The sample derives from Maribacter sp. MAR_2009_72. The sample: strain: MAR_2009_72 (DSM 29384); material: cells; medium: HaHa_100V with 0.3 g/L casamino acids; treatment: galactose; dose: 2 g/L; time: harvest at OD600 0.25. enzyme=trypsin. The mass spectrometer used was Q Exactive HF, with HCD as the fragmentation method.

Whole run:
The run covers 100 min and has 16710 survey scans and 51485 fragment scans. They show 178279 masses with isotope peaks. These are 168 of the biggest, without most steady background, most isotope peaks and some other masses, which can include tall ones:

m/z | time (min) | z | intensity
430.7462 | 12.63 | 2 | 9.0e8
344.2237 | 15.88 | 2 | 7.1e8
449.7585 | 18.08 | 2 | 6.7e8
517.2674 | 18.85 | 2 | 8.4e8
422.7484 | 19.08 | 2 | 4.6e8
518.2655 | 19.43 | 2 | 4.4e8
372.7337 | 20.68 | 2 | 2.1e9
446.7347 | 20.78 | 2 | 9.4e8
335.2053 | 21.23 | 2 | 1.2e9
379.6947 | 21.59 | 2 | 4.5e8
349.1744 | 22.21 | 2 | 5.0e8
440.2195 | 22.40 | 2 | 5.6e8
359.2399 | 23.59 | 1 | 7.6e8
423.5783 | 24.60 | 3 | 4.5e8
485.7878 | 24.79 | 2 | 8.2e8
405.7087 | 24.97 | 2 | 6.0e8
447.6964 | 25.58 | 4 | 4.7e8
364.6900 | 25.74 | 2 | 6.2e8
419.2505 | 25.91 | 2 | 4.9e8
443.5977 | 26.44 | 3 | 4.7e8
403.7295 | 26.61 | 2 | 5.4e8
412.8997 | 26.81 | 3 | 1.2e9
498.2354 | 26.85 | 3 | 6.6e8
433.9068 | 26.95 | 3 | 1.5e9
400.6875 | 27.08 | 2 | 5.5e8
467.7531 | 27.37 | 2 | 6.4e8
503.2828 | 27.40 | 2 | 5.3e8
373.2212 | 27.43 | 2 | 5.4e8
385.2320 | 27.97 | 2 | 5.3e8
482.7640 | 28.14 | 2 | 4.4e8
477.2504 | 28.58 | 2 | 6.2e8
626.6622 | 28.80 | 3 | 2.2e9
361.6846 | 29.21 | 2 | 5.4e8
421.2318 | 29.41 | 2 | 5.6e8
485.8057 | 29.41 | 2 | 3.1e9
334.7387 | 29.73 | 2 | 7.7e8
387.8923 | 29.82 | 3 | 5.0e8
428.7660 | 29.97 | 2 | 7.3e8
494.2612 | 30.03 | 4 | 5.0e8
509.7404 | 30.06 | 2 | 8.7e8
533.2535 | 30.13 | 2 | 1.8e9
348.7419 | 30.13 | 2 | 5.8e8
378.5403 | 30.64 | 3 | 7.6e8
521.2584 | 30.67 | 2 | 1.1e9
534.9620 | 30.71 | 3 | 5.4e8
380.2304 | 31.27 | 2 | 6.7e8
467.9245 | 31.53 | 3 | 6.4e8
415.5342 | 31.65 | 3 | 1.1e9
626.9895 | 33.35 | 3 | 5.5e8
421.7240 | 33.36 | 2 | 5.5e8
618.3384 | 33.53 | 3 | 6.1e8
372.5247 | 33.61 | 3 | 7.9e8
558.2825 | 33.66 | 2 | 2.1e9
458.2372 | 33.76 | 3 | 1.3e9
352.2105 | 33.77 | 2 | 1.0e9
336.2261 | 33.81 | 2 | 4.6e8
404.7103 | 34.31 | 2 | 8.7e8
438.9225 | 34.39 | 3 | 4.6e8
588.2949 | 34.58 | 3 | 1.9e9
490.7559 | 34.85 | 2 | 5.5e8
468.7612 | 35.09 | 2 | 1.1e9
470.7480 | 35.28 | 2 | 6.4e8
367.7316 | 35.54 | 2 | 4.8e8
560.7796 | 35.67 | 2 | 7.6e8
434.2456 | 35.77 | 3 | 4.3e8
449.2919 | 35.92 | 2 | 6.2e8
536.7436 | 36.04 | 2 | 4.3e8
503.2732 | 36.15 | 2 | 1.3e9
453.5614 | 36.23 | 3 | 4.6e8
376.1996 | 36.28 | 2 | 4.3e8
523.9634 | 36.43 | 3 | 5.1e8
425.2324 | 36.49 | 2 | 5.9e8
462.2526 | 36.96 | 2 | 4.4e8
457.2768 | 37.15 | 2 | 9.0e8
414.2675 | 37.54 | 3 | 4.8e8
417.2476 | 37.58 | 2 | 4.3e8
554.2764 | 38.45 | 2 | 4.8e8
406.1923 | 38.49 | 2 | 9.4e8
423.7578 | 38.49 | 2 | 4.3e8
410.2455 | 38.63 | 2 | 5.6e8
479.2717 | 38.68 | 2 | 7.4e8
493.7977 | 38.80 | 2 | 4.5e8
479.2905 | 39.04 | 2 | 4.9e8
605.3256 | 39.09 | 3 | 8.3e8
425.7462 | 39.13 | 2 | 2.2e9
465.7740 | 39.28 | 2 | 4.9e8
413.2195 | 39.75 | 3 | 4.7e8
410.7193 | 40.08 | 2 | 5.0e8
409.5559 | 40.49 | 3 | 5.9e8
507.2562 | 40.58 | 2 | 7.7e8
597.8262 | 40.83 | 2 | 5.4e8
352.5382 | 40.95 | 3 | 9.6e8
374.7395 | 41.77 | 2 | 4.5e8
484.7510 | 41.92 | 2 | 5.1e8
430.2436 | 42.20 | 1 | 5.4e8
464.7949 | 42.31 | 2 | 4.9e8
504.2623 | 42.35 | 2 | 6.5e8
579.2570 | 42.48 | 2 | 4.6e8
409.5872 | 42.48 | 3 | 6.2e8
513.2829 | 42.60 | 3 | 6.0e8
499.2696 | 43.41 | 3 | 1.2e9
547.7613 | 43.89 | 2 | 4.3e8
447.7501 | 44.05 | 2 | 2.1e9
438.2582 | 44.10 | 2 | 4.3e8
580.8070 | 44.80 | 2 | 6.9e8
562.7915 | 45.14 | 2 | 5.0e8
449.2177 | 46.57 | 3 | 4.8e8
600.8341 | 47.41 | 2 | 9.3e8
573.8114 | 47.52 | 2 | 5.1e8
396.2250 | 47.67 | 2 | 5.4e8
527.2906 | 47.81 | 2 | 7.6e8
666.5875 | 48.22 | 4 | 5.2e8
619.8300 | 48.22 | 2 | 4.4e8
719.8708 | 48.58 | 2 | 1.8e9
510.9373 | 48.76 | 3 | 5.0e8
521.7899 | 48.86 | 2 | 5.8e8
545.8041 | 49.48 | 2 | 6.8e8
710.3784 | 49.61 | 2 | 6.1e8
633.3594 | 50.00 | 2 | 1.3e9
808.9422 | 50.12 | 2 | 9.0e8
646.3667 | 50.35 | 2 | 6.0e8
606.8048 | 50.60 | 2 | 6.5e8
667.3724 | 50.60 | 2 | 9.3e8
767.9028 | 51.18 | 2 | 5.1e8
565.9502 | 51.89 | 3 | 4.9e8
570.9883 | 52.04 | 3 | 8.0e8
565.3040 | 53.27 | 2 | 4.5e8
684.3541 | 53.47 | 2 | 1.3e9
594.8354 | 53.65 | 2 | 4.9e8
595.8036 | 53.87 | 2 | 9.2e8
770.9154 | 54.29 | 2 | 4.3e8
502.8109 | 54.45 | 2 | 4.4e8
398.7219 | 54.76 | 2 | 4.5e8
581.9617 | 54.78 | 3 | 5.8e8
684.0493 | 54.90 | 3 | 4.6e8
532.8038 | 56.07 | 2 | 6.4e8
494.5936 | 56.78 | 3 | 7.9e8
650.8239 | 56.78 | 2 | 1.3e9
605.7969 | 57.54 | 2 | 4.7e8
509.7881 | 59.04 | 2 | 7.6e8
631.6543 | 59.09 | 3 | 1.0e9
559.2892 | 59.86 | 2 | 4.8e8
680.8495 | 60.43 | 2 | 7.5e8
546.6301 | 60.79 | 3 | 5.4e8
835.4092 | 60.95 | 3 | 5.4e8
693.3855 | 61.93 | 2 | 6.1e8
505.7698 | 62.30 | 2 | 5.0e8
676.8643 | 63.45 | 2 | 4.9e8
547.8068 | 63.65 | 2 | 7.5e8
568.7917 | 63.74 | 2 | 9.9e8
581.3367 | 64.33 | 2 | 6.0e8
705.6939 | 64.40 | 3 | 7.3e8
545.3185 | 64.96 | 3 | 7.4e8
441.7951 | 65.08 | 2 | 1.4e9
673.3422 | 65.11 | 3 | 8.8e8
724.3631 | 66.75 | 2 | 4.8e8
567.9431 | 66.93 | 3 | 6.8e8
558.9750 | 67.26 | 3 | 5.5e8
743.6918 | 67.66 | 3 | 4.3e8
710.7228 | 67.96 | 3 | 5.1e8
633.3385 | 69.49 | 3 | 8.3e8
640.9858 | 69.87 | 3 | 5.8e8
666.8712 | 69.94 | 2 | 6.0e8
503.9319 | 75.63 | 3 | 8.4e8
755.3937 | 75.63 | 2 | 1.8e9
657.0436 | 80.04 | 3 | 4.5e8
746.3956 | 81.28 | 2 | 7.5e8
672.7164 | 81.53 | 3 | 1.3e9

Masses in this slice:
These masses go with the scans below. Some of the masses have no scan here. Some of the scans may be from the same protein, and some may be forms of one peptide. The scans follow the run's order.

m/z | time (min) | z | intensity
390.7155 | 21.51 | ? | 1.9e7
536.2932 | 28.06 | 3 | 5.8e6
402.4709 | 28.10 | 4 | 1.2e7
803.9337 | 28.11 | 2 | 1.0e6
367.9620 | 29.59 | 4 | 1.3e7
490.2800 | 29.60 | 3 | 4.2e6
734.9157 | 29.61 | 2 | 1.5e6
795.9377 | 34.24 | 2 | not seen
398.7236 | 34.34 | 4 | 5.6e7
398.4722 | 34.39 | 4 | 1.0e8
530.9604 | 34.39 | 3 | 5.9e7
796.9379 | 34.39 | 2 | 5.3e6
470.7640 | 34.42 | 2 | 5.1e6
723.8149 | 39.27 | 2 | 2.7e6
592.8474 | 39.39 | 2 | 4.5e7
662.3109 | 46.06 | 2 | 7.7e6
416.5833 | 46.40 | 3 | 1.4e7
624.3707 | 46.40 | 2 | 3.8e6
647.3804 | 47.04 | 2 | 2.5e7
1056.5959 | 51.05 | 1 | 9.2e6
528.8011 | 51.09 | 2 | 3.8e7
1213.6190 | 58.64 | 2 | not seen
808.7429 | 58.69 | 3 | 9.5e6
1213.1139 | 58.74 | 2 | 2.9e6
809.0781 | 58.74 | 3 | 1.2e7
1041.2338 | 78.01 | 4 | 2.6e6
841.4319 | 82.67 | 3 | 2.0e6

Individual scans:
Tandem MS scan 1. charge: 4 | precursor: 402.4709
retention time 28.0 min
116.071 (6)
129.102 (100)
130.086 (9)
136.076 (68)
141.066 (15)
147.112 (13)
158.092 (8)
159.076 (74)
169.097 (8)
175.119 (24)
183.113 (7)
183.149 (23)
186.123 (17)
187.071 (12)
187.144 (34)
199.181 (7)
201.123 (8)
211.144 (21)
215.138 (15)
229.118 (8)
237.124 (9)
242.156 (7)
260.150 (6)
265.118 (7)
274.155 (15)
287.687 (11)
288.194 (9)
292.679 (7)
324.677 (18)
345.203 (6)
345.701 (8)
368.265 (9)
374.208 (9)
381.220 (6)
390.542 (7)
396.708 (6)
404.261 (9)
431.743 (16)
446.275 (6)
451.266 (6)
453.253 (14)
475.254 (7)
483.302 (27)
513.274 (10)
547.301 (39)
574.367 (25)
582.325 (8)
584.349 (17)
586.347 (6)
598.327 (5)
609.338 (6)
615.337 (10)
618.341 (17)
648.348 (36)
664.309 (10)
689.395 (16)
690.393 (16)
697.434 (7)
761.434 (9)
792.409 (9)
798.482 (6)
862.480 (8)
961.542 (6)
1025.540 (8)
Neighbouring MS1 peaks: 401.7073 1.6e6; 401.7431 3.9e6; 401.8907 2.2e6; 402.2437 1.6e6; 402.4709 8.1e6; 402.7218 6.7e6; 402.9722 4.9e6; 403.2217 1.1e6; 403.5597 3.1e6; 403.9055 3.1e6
Interpreted peaks:
136.08  imm. Y
158.09  y1-NH3
159.08  a2
175.12  y1
187.07  b2
242.16  y4-CH4SO²⁺
274.16  y4²⁺
292.68  y5-CH4SO²⁺
324.68  y5²⁺
374.21  PLY internal
381.22  y6²⁺
431.74  y7²⁺
475.25  PLYT internal
483.30  y4-CH4SO
513.27  y8²⁺
547.30  y4
582.33  b6
584.35  y5-CH4SO
586.35  y10-CH4SO²⁺
609.34  y10-H2O²⁺
618.34  y10²⁺
648.35  y5
697.43  y6-CH4SO
761.43  y6
798.48  y7-CH4SO
862.48  y7
961.54  y8-CH4SO
1025.54  y8
Candidate sequences:
1) DAGKPLYTITPM[+15.9949]KR (99%)

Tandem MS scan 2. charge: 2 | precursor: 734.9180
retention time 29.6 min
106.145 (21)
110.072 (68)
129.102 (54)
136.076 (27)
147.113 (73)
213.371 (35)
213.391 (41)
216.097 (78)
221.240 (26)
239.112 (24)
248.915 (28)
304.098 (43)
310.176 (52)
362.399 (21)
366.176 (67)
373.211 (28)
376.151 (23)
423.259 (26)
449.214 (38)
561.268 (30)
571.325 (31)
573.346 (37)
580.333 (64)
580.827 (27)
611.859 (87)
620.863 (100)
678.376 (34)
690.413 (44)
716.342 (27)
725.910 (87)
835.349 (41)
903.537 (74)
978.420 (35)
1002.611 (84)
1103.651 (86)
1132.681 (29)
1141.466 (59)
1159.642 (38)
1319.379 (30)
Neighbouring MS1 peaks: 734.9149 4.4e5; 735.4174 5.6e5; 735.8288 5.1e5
Interpreted peaks:
110.07  imm. H
129.10  y1-H2O
136.08  imm. Y
147.11  y1
239.11  HT internal
310.18  y2
366.18  b3
423.26  y3
449.21  b4-H2O
571.33  b11-H2O²⁺
580.33  b11²⁺
611.86  y11-H2O²⁺
620.86  y11²⁺
678.38  y12²⁺
690.41  y6
725.91  p-H2O²⁺
903.54  y8
1002.61  y9
1103.65  y10
1159.64  b11
Candidate sequences:
1) LDHTVGRPGILYK (99%)
Protein: RagB/SusD family nutrient uptake outer membrane protein (CJ263_04535, A0A223V2C5, Maribacter cobaltidurans)

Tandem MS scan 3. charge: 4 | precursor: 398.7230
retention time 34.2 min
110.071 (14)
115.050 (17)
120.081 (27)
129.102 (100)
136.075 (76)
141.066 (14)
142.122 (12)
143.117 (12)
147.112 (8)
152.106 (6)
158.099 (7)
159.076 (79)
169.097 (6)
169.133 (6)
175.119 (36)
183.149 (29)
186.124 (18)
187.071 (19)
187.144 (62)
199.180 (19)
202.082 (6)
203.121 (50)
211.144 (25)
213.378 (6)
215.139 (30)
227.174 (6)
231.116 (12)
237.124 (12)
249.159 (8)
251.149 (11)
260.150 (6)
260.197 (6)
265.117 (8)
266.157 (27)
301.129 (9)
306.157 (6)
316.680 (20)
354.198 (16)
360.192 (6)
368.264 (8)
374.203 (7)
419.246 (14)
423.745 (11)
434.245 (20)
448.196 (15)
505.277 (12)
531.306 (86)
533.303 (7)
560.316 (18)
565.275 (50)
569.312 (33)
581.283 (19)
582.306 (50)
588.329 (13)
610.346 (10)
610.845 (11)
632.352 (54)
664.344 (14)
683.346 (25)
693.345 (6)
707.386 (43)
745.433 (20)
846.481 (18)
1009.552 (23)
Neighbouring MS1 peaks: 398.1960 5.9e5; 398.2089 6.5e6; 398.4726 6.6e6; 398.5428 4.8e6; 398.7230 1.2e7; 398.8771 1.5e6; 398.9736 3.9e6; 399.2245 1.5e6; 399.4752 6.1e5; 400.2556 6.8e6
Interpreted peaks:
136.08  imm. Y
159.08  a2
175.12  y1
187.07  b2
266.16  y4²⁺
316.68  y5²⁺
374.20  PLY internal
423.75  y7²⁺
505.28  y8²⁺
531.31  y4
610.35  y10²⁺
610.85  y10²⁺ M+1
632.35  y5
745.43  y6
846.48  y7
1009.55  y8
Candidate sequences:
1) DAGKPLYTITPMKR picked at isotope +1 (99%)

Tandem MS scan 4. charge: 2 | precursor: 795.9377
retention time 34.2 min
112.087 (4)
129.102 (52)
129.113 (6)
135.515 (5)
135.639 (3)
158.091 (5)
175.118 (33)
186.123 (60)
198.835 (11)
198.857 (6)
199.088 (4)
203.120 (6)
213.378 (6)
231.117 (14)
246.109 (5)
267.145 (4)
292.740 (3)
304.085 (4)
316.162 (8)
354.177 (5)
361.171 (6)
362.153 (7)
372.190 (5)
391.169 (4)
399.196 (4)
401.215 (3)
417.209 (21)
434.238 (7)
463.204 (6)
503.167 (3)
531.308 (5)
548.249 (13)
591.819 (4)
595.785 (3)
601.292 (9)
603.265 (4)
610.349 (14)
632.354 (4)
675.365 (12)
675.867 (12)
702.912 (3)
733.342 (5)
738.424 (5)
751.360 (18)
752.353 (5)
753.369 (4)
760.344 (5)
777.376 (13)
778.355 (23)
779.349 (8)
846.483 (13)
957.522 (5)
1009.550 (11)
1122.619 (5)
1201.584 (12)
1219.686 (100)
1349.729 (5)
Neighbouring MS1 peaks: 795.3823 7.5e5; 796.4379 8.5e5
Compared with scan 1, the neutral mass is about 15.99 Da lighter. Shared peaks include that scan's y1. Moved by the same mass, divided by the ion's charge: scan 1's y4 to 531.31, y5 to 632.35, y7 to 846.48, y8 to 1009.55, y10²⁺ to 610.35.
Interpreted peaks:
112.09  imm. R-NH3
129.11  imm. R
158.09  y1-NH3
175.12  y1
354.18  b4-H2O
372.19  b4
531.31  y4
610.35  y10²⁺
632.35  y5
702.91  y12²⁺
738.42  y13²⁺
846.48  y7
1009.55  y8
1122.62  y9
1219.69  y10
Candidate sequences:
1) DAGKPLYTITPMKR (99%)

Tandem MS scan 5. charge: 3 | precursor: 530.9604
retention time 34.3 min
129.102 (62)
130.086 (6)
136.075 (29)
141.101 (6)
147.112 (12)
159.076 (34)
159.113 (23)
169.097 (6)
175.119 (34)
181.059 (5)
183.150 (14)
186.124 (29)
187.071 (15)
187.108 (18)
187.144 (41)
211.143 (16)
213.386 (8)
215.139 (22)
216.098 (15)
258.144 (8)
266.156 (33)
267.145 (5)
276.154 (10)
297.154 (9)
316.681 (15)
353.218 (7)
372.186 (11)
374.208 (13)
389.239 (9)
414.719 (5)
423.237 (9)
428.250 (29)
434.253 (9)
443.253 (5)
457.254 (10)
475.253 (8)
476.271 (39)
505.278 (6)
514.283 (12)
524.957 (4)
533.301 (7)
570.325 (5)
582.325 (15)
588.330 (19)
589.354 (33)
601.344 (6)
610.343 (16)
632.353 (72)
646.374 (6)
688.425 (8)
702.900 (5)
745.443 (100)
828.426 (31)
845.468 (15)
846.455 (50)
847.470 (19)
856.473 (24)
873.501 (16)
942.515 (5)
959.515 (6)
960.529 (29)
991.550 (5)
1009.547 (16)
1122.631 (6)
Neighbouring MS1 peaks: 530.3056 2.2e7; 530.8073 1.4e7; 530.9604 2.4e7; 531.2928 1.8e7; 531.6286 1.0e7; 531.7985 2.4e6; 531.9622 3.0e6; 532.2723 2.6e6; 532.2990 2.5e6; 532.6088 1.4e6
Same neutral mass as scan 4, in a different charge state and at about the same time. The peaks in common include scan 4's b4, y1, y5, y8, y9, y10²⁺ and y12²⁺.
Interpreted peaks:
136.08  imm. Y
159.08  a2
175.12  y1
183.15  PL-CO internal
186.12  GK internal
187.07  b2
187.14  TI-CO internal
211.14  PL internal
215.14  TI internal
216.10  a3
266.16  y4²⁺
316.68  y5²⁺
372.19  b4
374.21  PLY internal
414.72  b8-H2O²⁺
434.25  y3
475.25  PLYT internal
505.28  y8²⁺
514.28  y4-NH3
524.96  p-H2O³⁺
582.33  b6
601.34  y10-H2O²⁺
610.34  y10²⁺
632.35  y5
702.90  y12²⁺
745.44  y6
828.43  b8-H2O
959.52  b9
1009.55  y8
1122.63  y9
Candidate sequences:
1) DAGKPLYTITPMKR (99%)

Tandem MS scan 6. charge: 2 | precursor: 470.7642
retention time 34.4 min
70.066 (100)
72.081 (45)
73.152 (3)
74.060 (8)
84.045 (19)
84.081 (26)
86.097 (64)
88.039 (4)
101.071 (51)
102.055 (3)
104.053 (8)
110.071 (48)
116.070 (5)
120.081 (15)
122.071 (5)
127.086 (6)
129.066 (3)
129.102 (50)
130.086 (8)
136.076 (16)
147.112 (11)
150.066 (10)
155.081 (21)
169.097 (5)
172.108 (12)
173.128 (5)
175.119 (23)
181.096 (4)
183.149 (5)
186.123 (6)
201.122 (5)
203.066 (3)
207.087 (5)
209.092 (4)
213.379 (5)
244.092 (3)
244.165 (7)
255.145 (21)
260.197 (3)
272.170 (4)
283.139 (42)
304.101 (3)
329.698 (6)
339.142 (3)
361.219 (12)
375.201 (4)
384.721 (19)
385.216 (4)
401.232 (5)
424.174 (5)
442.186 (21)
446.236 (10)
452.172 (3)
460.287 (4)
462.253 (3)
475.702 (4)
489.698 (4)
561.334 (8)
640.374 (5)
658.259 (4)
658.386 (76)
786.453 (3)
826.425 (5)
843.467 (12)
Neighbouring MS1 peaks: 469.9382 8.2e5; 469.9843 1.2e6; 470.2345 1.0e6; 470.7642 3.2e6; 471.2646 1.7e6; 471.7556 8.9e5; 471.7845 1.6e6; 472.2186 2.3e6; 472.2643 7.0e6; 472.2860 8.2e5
Interpreted peaks:
70.07  imm. P
72.08  imm. V
74.06  imm. T
84.05  imm. Q-NH3
101.07  imm. Q
127.09  a2
155.08  b2
173.13  TV-CO internal
175.12  y1
201.12  TV internal
255.15  a3
283.14  b3
329.70  y6²⁺
361.22  y3
384.72  y7-H2O²⁺
385.22  y7-NH3²⁺
460.29  y4
462.25  p-NH3²⁺
561.33  y5
640.37  y6-H2O
658.39  y6
786.45  y7
843.47  y8
Candidate sequences:
1) PGQPTVSVR (99%)
Protein: Gliding motility-associated protein GldM (SAMN05192540_0620, A0A1H4JWF0, Maribacter dokdonensis)

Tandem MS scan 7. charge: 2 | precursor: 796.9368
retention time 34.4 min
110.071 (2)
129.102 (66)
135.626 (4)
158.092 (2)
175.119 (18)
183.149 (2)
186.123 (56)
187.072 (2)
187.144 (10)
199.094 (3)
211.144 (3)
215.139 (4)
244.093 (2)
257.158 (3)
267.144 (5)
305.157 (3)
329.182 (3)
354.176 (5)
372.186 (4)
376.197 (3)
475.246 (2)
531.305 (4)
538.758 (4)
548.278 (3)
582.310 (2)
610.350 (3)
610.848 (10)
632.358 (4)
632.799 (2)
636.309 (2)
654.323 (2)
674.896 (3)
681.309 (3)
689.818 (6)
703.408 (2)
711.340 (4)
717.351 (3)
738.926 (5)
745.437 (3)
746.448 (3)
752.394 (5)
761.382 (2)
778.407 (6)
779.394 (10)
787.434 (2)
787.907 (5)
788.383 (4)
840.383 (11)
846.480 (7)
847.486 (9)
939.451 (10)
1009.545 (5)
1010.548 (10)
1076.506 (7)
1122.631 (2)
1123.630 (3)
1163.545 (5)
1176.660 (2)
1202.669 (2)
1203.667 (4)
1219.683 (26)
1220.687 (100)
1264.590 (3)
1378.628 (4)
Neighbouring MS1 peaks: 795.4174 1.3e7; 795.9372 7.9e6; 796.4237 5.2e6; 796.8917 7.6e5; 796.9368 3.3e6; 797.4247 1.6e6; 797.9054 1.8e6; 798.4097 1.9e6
Interpreted peaks:
158.09  y1-NH3
175.12  y1
187.07  b2
244.09  b3
354.18  b4-H2O
372.19  b4
531.31  y4
610.35  y10²⁺
610.85  y10²⁺ M+1
632.36  y5
745.44  y6
846.48  y7
847.49  y7 M+1
1009.55  y8
1010.55  y8 M+1
1122.63  y9
1123.63  y9 M+1
1202.67  y10-NH3
1203.67  y10-NH3 M+1
1219.68  y10
1220.69  y10 M+1
Candidate sequences:
1) DAGKPLYTITPMKR picked at isotope +2 (99%)

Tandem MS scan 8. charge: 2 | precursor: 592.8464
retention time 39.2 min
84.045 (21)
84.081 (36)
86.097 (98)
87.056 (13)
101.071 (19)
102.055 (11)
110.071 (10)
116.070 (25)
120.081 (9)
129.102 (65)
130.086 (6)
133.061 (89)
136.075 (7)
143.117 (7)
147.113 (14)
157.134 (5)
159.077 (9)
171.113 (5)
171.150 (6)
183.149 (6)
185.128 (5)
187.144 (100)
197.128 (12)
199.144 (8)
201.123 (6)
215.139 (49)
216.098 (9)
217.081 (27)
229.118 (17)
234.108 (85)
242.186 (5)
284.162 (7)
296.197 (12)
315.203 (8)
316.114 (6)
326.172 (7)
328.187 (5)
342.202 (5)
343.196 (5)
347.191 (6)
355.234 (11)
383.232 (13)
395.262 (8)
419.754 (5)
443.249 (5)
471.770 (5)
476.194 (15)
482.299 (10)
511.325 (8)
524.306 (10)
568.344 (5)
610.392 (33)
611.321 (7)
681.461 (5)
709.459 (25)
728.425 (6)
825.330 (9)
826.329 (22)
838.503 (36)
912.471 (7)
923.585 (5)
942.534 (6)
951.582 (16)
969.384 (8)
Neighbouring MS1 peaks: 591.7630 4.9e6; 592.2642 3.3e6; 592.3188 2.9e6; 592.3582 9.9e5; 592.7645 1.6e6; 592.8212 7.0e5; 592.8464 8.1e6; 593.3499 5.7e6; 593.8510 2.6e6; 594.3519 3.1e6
Interpreted peaks:
84.05  imm. E-H2O
84.08  imm. K-NH3
86.10  imm. L/I
87.06  imm. N
102.06  imm. E
133.06  y1
171.15  VV-CO internal
187.14  IT-CO internal
197.13  PV internal
199.14  VV internal
201.12  VE-CO internal
215.14  IT internal
216.10  y2-H2O
217.08  y2-NH3
229.12  VE internal
234.11  y2
284.16  VSP internal
296.20  PVV internal
315.20  b3
328.19  VVE internal
342.20  VEI internal
347.19  y3
355.23  b7²⁺
395.26  PVVV internal
419.75  b8²⁺
443.25  VEIT internal
511.33  b5
524.31  PVVVE internal
610.39  b6
681.46  a7
709.46  b7
838.50  b8
923.59  a9
951.58  b9
Candidate sequences:
1) KVSPVVVEITN (99%)
Protein: Gliding motility-associated protein GldM (SAMN05192540_0620, A0A1H4JWF0, Maribacter dokdonensis)

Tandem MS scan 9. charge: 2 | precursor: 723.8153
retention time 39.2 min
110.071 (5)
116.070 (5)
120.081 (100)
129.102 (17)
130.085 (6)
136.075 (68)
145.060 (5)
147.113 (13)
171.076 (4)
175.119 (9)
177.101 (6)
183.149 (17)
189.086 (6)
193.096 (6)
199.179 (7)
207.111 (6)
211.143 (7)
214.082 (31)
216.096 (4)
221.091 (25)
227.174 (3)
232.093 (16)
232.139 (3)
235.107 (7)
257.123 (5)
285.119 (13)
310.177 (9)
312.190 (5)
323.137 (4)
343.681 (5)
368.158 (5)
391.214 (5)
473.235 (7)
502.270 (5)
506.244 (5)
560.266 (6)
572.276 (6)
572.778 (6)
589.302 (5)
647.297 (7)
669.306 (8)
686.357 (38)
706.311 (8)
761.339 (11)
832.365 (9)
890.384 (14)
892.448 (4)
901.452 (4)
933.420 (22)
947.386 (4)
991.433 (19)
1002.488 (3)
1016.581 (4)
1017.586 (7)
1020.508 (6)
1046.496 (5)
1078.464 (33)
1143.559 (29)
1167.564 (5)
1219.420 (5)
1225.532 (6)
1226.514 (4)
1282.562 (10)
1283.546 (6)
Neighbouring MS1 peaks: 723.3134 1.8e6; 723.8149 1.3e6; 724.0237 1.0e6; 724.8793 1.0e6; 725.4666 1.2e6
Interpreted peaks:
120.08  imm. F
129.10  y1-H2O
130.09  y1-NH3
136.08  imm. Y
147.11  y1
171.08  ST-H2O internal
189.09  ST internal
193.10  a2
207.11  FS-CO internal
221.09  b2
235.11  FS internal
310.18  y2
368.16  b3
473.24  y3
560.27  y4
647.30  y5
761.34  y6
890.38  y7
991.43  y8
1078.46  y9
1225.53  y10
1282.56  y11
Candidate sequences:
1) YGFSTENSSYYK picked at isotope +1 (99%)

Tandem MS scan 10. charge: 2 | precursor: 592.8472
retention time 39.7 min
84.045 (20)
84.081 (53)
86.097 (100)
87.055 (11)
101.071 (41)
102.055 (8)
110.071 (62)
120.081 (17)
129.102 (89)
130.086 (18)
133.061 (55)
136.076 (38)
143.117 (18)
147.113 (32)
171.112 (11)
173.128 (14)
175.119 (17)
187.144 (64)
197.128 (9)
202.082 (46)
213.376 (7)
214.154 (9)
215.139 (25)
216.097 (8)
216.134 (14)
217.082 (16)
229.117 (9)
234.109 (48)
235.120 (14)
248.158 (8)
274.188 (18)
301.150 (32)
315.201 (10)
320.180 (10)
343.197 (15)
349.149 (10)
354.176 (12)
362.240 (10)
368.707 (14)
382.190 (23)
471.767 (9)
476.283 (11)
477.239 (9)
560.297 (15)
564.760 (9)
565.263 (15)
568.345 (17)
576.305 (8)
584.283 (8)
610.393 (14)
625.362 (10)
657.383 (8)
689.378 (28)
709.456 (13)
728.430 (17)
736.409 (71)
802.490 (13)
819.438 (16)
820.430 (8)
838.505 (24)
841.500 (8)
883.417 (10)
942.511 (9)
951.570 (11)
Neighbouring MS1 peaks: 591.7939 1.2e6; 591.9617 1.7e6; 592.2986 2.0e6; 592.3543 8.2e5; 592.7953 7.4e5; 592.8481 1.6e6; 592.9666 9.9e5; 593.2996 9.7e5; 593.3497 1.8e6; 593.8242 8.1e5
The same precursor as scan 8. The peaks in common include that scan's b3, b6, b7, b8, y1 and y2.
Interpreted peaks:
84.05  imm. E-H2O
84.08  imm. K-NH3
86.10  imm. L/I
87.06  imm. N
102.06  imm. E
133.06  y1
216.10  y2-H2O
217.08  y2-NH3
234.11  y2
315.20  b3
610.39  b6
709.46  b7
838.51  b8
Candidate sequences:
1) KVSPVVVEITN (99%)
Protein: Gliding motility-associated protein GldM (SAMN05192540_0620, A0A1H4JWF0, Maribacter dokdonensis)

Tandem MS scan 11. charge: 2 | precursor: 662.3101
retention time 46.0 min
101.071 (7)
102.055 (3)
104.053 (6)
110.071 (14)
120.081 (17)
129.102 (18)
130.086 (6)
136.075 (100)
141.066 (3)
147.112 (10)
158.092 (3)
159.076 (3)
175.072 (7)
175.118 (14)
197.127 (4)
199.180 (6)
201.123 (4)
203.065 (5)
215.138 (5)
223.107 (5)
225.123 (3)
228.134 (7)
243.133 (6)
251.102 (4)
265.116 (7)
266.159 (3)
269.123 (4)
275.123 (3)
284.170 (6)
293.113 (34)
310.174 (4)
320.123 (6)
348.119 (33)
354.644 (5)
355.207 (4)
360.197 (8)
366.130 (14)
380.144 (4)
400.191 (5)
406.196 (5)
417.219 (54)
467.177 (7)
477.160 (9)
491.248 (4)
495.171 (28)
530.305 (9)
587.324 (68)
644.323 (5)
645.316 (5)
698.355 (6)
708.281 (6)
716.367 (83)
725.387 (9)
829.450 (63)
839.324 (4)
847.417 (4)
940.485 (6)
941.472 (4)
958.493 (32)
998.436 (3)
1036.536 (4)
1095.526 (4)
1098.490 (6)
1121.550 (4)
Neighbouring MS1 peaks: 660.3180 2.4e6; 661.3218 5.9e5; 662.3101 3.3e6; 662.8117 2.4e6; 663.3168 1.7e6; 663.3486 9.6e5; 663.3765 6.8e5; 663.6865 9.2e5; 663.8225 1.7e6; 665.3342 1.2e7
Interpreted peaks: nothing assigned
Candidate sequences: no peptide assigned

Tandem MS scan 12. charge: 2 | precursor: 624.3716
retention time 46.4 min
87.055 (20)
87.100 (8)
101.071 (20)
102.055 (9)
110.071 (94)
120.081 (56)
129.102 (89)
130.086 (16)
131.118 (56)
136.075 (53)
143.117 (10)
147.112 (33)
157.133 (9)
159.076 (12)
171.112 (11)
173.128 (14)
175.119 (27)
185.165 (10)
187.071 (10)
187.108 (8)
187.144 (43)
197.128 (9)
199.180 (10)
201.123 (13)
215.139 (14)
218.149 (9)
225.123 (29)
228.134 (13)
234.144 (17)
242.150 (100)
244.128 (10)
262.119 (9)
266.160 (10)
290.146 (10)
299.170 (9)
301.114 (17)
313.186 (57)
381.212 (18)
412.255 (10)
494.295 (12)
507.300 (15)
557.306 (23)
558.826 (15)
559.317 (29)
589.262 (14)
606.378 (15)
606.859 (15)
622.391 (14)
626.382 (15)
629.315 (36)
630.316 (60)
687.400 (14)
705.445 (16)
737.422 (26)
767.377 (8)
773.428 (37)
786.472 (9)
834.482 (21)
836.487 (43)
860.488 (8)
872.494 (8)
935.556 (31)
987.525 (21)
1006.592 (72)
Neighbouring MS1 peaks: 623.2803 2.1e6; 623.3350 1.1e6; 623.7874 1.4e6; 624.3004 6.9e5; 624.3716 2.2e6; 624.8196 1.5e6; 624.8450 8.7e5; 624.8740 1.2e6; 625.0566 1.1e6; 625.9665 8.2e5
Interpreted peaks:
101.07  imm. Q
120.08  imm. F
129.10  y1-H2O
130.09  y1-NH3
147.11  y1
225.12  b2-NH3
234.14  y2
242.15  b2
299.17  QAV internal
313.19  b3
381.21  y3
412.26  b4
494.30  y4
558.83  y10-H2O²⁺
559.32  y10-NH3²⁺
622.39  y5
737.42  y6
836.49  y7
935.56  y8
1006.59  y9
Candidate sequences:
1) LQAVVDKIFSK (99%)
Protein: DUF4136 domain-containing protein (SAMN05192540_1841, A0A1H4N593, Maribacter dokdonensis)

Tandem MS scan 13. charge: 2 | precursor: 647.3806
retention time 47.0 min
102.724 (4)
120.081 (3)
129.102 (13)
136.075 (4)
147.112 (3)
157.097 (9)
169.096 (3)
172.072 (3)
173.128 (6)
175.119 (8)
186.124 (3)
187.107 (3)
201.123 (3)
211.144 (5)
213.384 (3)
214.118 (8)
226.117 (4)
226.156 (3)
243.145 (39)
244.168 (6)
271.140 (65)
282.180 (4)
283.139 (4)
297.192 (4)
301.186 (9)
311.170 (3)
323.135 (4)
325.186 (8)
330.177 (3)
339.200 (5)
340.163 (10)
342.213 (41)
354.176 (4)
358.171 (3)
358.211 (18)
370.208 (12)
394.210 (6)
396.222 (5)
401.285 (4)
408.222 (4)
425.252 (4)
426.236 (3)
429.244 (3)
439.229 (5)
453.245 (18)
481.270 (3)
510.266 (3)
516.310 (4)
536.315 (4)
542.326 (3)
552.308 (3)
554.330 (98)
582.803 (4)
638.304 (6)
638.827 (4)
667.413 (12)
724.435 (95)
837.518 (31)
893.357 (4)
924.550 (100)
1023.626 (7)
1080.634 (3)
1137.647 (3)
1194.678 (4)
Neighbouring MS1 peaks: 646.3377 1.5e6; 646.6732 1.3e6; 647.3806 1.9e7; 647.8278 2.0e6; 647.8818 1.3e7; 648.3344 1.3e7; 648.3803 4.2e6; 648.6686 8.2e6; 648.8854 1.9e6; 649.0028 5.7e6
Interpreted peaks:
129.10  a2
147.11  y1
157.10  b2
169.10  VS-H2O internal
172.07  GGG internal
173.13  SI-CO internal
186.12  a3
187.11  VS internal
201.12  SI internal
211.14  IP internal
214.12  b3
226.16  y2-H2O
243.15  a4
244.17  y2
271.14  b4
301.19  y3
311.17  PVGG internal
342.21  a5
358.21  y4
370.21  b5
408.22  PVGGP internal
439.23  b6-H2O
552.31  b7-H2O
554.33  y6
667.41  y7
724.44  y8
837.52  y9
924.55  y10
1023.63  y11
1080.63  y12
1194.68  y14
Candidate sequences:
1) VGGGVSIGIPVGGPK (99%)
Protein: DUF4136 domain-containing protein (SAMN05192540_1841, A0A1H4N593, Maribacter dokdonensis)

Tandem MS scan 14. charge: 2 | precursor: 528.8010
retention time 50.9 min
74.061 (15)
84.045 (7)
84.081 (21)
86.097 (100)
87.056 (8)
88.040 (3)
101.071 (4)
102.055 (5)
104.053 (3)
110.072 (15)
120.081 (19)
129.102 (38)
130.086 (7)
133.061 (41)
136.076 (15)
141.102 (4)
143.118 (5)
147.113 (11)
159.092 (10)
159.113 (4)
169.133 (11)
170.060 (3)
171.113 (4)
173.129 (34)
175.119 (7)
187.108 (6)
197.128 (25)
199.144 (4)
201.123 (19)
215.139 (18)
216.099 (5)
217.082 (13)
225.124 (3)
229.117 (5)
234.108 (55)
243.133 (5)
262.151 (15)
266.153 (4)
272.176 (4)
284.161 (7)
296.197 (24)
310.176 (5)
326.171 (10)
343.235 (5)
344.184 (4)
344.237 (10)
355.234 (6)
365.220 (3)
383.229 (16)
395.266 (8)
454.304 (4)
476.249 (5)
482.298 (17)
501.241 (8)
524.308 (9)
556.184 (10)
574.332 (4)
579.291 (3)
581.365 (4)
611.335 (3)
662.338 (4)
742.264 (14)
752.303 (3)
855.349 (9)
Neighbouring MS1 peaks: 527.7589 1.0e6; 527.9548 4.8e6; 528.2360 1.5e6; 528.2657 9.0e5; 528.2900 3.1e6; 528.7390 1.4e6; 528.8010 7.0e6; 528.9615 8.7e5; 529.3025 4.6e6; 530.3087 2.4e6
Compared with scan 8, the neutral mass is about 128.09 Da lighter. The peaks in common include that scan's y1 and y2. Moved by the same mass: scan 8's b3 to 187.11 (b2 here), b5 to 383.23 (b4 here), b6 to 482.30 (b5 here), b7 to 581.37 (b6 here).
Interpreted peaks:
74.06  imm. T
84.05  imm. E-H2O
86.10  imm. L/I
87.06  imm. N
102.06  imm. E
133.06  y1
159.11  a2
187.11  b2
216.10  y2-H2O
217.08  y2-NH3
234.11  y2
266.15  b3-H2O
284.16  b3
296.20  PVV internal
326.17  EIT-H2O internal
344.18  EIT internal
355.23  a4
365.22  b4-H2O
383.23  b4
395.27  PVVV internal
454.30  a5
482.30  b5
524.31  PVVVE internal
581.37  b6
Candidate sequences:
1) VSPVVVEITN (99%)
Protein: Gliding motility-associated protein GldM (SAMN05192540_0620, A0A1H4JWF0, Maribacter dokdonensis)

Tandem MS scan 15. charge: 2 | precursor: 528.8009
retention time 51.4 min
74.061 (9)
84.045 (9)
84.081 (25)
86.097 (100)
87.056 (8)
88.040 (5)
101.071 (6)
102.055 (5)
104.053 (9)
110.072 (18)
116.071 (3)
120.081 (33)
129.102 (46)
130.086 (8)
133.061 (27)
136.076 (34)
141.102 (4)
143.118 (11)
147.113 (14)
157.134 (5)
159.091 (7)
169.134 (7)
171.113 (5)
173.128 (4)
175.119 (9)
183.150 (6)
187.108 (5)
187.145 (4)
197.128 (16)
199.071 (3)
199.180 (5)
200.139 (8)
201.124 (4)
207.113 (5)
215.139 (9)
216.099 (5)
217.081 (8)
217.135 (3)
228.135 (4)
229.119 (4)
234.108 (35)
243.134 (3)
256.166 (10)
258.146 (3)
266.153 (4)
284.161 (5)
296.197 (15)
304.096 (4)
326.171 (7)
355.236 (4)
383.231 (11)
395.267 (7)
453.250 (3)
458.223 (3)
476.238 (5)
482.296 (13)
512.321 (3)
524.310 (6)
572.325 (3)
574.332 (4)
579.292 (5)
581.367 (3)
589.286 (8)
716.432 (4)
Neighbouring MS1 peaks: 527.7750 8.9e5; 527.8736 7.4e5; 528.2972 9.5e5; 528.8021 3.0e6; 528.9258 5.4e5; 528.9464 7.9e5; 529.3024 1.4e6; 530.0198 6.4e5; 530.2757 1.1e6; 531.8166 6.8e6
Same precursor as scan 14. Shared peaks include scan 14's b2, b3, b4, b5, b6, y1 and y2.
Interpreted peaks:
74.06  imm. T
84.05  imm. E-H2O
86.10  imm. L/I
87.06  imm. N
102.06  imm. E
133.06  y1
187.11  b2
216.10  y2-H2O
217.08  y2-NH3
234.11  y2
256.17  a3
266.15  b3-H2O
284.16  b3
296.20  PVV internal
355.24  a4
383.23  b4
395.27  PVVV internal
458.22  y4-H2O
476.24  y4
482.30  b5
524.31  PVVVE internal
581.37  b6
Candidate sequences:
1) VSPVVVEITN (99%)
Protein: Gliding motility-associated protein GldM (SAMN05192540_0620, A0A1H4JWF0, Maribacter dokdonensis)

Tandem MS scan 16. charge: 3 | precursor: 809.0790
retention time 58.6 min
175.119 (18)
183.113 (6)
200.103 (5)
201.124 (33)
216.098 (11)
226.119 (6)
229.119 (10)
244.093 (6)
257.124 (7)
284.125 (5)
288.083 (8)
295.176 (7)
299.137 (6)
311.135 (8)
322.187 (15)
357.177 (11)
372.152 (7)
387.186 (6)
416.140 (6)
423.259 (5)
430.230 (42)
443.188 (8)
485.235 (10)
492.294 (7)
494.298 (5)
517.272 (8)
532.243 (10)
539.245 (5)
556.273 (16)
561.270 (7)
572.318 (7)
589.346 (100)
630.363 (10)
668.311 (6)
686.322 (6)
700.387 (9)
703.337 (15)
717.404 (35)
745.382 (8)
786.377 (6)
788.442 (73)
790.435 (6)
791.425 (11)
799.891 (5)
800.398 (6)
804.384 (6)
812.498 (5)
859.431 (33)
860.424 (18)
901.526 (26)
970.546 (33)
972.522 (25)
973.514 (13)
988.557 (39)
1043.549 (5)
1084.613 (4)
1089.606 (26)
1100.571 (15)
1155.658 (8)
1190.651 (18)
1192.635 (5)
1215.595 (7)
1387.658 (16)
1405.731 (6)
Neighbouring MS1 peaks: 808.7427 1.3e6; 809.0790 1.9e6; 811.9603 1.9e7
Interpreted peaks:
175.12  y1
200.10  QA internal
201.12  a2
216.10  SQ internal
226.12  QP internal
229.12  b2
244.09  DQ internal
257.12  QQ internal
295.18  y5²⁺
322.19  y2
357.18  b3
372.15  DQQ internal
443.19  DQQA internal
485.24  b4
492.29  y4
539.25  b5-NH3
556.27  b5
572.32  y5-NH3
589.35  y5
703.34  b6
717.40  y6
786.38  b7-H2O
788.44  y7
804.38  b7
901.53  y8
970.55  y9-H2O
988.56  y9
1089.61  y10
1190.65  y11
Candidate sequences:
1) LDQQAFTSQSQTTSLAQPGIFR picked at isotope +1 (99%)

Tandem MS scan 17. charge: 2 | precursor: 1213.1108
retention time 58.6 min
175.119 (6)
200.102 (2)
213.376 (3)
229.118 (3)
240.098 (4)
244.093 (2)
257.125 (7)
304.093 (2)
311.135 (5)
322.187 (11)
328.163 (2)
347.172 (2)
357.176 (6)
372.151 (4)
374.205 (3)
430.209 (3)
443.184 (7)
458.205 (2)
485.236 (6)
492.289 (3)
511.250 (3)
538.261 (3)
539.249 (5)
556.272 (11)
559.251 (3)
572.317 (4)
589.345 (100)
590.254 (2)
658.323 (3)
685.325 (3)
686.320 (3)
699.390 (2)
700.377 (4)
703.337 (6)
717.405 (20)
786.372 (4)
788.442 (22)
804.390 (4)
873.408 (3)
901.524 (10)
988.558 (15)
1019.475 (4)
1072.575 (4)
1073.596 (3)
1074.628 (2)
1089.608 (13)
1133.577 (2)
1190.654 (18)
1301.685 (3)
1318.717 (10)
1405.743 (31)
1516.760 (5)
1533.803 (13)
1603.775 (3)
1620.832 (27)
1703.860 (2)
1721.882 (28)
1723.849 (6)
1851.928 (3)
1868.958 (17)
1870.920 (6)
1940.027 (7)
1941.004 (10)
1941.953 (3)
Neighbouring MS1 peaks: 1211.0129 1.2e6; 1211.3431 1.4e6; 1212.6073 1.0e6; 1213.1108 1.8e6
Interpreted peaks:
175.12  y1
200.10  QA internal
229.12  b2
244.09  DQ internal
257.13  QQ internal
322.19  y2
328.16  QQA internal
347.17  QAF internal
357.18  b3
372.15  DQQ internal
485.24  b4
492.29  y4
538.26  b5-H2O
539.25  b5-NH3
556.27  b5
572.32  y5-NH3
589.35  y5
685.33  b6-H2O
686.32  b6-NH3
700.38  y6-NH3
703.34  b6
717.41  y6
786.37  b7-H2O
788.44  y7
804.39  b7
873.41  b8-H2O
901.52  y8
988.56  y9
1019.48  b9
1072.58  y10-NH3
1089.61  y10
1190.65  y11
1301.69  y12-NH3
1318.72  y12
1405.74  y13
1533.80  y14
1620.83  y15
1703.86  y16-H2O
1721.88  y16
1851.93  y17-NH3
1868.96  y17
Candidate sequences:
1) LDQQAFTSQSQTTSLAQPGIFR picked at isotope +1 (99%)

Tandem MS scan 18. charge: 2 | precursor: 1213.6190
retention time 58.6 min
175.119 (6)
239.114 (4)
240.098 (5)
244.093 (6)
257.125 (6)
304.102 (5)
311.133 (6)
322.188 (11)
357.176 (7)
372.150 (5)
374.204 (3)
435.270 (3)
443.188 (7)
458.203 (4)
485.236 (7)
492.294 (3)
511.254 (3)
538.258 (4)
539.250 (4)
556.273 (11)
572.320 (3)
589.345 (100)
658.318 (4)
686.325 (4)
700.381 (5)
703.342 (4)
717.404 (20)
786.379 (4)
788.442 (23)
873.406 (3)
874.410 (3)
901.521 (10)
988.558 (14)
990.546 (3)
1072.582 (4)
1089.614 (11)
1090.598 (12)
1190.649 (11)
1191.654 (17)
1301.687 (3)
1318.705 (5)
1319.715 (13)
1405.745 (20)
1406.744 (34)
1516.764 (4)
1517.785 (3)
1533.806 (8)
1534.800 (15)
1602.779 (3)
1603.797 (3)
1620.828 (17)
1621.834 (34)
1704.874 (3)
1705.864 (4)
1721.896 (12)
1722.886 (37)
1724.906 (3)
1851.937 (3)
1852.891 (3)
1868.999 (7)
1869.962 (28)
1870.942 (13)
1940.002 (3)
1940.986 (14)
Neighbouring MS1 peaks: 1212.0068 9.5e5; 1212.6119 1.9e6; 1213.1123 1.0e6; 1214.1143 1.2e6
Interpreted peaks:
175.12  y1
244.09  DQ internal
257.13  QQ internal
322.19  y2
357.18  b3
372.15  DQQ internal
435.27  y3
443.19  DQQA internal
485.24  b4
492.29  y4
538.26  b5-H2O
539.25  b5-NH3
556.27  b5
572.32  y5-NH3
589.35  y5
700.38  y6-NH3
703.34  b6
717.40  y6
786.38  b7-H2O
788.44  y7
873.41  b8-H2O
874.41  b8-H2O M+1
901.52  y8
988.56  y9
1072.58  y10-NH3
1089.61  y10
1190.65  y11
1191.65  y11 M+1
1301.69  y12-NH3
1318.71  y12
1319.72  y12 M+1
1405.75  y13
1406.74  y13 M+1
1516.76  y14-NH3
1533.81  y14
1534.80  y14 M+1
1603.80  y15-NH3
1620.83  y15
1621.83  y15 M+1
1721.90  y16
1722.89  y16 M+1
1851.94  y17-NH3
1940.00  y18
Candidate sequences:
1) LDQQAFTSQSQTTSLAQPGIFR picked at isotope +2 (95%)

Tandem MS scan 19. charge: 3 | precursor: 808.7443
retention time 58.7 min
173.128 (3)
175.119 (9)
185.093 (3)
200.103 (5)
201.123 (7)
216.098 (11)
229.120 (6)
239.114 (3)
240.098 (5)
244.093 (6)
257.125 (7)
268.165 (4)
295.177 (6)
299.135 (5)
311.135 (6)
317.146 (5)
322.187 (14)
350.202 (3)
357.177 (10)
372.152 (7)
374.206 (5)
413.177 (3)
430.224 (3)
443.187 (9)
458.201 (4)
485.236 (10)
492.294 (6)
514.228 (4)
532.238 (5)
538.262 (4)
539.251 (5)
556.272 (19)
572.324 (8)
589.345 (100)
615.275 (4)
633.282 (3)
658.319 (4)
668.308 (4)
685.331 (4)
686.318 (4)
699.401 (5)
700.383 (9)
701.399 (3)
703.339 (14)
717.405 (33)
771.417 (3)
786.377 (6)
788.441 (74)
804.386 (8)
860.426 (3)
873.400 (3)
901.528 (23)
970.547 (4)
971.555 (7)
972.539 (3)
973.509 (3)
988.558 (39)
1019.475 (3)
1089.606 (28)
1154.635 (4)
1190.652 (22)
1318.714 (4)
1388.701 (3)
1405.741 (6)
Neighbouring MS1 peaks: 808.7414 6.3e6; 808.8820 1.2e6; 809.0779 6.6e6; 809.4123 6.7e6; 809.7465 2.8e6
Interpreted peaks:
175.12  y1
200.10  QA internal
201.12  a2
216.10  SQ internal
229.12  b2
244.09  DQ internal
257.13  QQ internal
268.17  PGI internal
295.18  y5²⁺
299.14  TSQ-H2O internal
317.15  TSQ internal
322.19  y2
357.18  b3
372.15  DQQ internal
443.19  DQQA internal
485.24  b4
492.29  y4
538.26  b5-H2O
539.25  b5-NH3
556.27  b5
572.32  y5-NH3
589.35  y5
685.33  b6-H2O
686.32  b6-NH3
700.38  y6-NH3
703.34  b6
717.41  y6
771.42  y7-NH3
786.38  b7-H2O
788.44  y7
804.39  b7
901.53  y8
970.55  y9-H2O
988.56  y9
1019.48  b9
1089.61  y10
1190.65  y11
1318.71  y12
1405.74  y13
Candidate sequences:
1) LDQQAFTSQSQTTSLAQPGIFR (99%)

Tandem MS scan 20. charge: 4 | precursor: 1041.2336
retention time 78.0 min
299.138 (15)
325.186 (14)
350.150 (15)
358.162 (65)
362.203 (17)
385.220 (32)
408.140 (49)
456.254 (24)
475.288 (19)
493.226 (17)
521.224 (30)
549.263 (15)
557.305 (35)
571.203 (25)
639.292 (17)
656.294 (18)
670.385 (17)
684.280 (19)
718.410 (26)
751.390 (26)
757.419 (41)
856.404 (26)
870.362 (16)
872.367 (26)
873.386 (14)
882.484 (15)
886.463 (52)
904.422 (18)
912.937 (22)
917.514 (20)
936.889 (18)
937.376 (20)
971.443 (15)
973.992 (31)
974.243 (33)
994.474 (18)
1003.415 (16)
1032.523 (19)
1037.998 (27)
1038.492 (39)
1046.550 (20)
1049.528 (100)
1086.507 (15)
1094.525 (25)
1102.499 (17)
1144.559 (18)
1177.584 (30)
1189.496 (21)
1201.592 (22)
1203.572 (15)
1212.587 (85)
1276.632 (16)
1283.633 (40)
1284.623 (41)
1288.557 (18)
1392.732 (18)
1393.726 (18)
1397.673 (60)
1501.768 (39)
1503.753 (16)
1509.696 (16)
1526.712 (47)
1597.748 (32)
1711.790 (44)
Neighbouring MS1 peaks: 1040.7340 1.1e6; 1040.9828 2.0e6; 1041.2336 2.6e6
Interpreted peaks:
350.15  YW internal
358.16  b3
385.22  y3
408.14  DEY internal
456.25  y4
493.23  a4
521.22  b4
557.31  y5
571.20  DEYY internal
656.29  a5
670.39  y6
684.28  b5
757.42  y7
856.40  y15²⁺
870.36  b6
872.37  b13²⁺
886.46  y8
904.42  y16-NH3²⁺
912.94  y16²⁺
936.89  b14²⁺
994.47  y17²⁺
1038.00  y18²⁺
1038.49  y18²⁺ M+1
1049.53  y9
1094.53  y19²⁺
1212.59  y10
1283.63  y11
1397.67  y12
1509.70  y13-NH3
1526.71  y13
1597.75  y14
1711.79  y15
Candidate sequences:
1) IDEYYWMNQKEDQEVISYLNAENAYYESLTAHTK picked at isotope +3 (98%)

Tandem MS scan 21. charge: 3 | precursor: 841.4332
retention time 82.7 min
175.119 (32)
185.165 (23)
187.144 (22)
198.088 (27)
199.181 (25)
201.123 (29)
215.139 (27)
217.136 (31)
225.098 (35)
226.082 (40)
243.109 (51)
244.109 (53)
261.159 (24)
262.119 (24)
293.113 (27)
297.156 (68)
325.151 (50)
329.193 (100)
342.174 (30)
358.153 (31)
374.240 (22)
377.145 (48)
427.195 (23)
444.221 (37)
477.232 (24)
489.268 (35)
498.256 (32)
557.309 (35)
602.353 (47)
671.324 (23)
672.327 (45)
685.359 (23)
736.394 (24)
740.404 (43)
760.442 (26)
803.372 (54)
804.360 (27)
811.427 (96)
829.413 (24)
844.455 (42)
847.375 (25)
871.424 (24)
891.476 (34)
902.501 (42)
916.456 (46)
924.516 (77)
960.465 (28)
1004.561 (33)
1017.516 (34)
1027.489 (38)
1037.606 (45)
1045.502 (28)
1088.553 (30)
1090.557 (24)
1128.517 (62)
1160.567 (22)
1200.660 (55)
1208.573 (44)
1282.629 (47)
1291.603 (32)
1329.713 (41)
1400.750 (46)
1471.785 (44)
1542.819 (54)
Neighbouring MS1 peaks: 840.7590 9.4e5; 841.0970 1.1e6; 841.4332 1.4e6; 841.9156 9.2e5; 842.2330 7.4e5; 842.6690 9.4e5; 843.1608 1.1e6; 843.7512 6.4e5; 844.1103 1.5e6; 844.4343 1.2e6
Interpreted peaks:
225.10  b2-H2O
226.08  b2-NH3
243.11  b2
325.15  b3-NH3
342.17  b3
377.15  FND internal
477.23  AEYL internal
498.26  y4
736.39  y13²⁺
740.40  y6
811.43  y7
847.38  b7-H2O
924.52  y8
960.47  b8-H2O
1037.61  y9
1200.66  y10
1329.71  y11
1400.75  y12
1471.79  y13
1542.82  y14
Candidate sequences:
1) QNVFNDFIAAAEYLIANKYTSK picked at isotope +2 (99%)

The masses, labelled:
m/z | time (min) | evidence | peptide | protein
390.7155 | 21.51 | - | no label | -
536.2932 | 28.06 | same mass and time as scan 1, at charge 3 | DAGKPLYTITPM[+15.9949]KR | -
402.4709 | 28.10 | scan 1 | DAGKPLYTITPM[+15.9949]KR | -
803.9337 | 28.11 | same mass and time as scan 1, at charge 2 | DAGKPLYTITPM[+15.9949]KR | -
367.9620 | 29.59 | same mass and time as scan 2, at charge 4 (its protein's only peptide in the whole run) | LDHTVGRPGILYK | RagB/SusD family nutrient uptake outer membrane protein (A0A223V2C5) (rests on one peptide)
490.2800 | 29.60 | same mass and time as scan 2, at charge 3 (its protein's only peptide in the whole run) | LDHTVGRPGILYK | RagB/SusD family nutrient uptake outer membrane protein (A0A223V2C5) (rests on one peptide)
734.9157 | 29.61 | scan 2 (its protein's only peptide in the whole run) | LDHTVGRPGILYK | RagB/SusD family nutrient uptake outer membrane protein (A0A223V2C5) (rests on one peptide)
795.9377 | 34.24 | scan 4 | DAGKPLYTITPMKR | -
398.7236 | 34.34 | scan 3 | DAGKPLYTITPMKR picked at isotope +1 | -
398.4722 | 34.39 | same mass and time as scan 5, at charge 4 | DAGKPLYTITPMKR | -
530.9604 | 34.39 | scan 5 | DAGKPLYTITPMKR | -
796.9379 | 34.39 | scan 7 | DAGKPLYTITPMKR picked at isotope +2 | -
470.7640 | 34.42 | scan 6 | PGQPTVSVR | Gliding motility-associated protein GldM (A0A1H4JWF0)
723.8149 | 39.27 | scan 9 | YGFSTENSSYYK picked at isotope +1 | -
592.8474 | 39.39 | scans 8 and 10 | KVSPVVVEITN | Gliding motility-associated protein GldM (A0A1H4JWF0)
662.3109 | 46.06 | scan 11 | no label | -
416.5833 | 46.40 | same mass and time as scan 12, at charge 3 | LQAVVDKIFSK | DUF4136 domain-containing protein (A0A1H4N593)
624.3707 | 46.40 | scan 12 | LQAVVDKIFSK | DUF4136 domain-containing protein (A0A1H4N593)
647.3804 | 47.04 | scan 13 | VGGGVSIGIPVGGPK | DUF4136 domain-containing protein (A0A1H4N593)
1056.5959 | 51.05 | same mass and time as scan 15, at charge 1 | VSPVVVEITN | Gliding motility-associated protein GldM (A0A1H4JWF0)
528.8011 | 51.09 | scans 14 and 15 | VSPVVVEITN | Gliding motility-associated protein GldM (A0A1H4JWF0)
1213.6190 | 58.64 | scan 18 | LDQQAFTSQSQTTSLAQPGIFR picked at isotope +2 | -
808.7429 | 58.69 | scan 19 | LDQQAFTSQSQTTSLAQPGIFR | -
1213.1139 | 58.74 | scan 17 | LDQQAFTSQSQTTSLAQPGIFR picked at isotope +1 | -
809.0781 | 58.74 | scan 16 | LDQQAFTSQSQTTSLAQPGIFR picked at isotope +1 | -
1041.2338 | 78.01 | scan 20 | IDEYYWMNQKEDQEVISYLNAENAYYESLTAHTK picked at isotope +3 | -
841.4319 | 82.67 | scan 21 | QNVFNDFIAAAEYLIANKYTSK picked at isotope +2 | -

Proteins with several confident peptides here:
- Scans 6, 8, 10, 14 and 15: 3 peptides of Gliding motility-associated protein GldM (SAMN05192540_0620, A0A1H4JWF0, Maribacter dokdonensis). These scans cover residues 461-469 and 509-519 of its 519 residues.
- Scans 12 and 13: 2 peptides of DUF4136 domain-containing protein (SAMN05192540_1841, A0A1H4N593, Maribacter dokdonensis). These scans cover residues 104-118 and 158-168 of its 172 residues.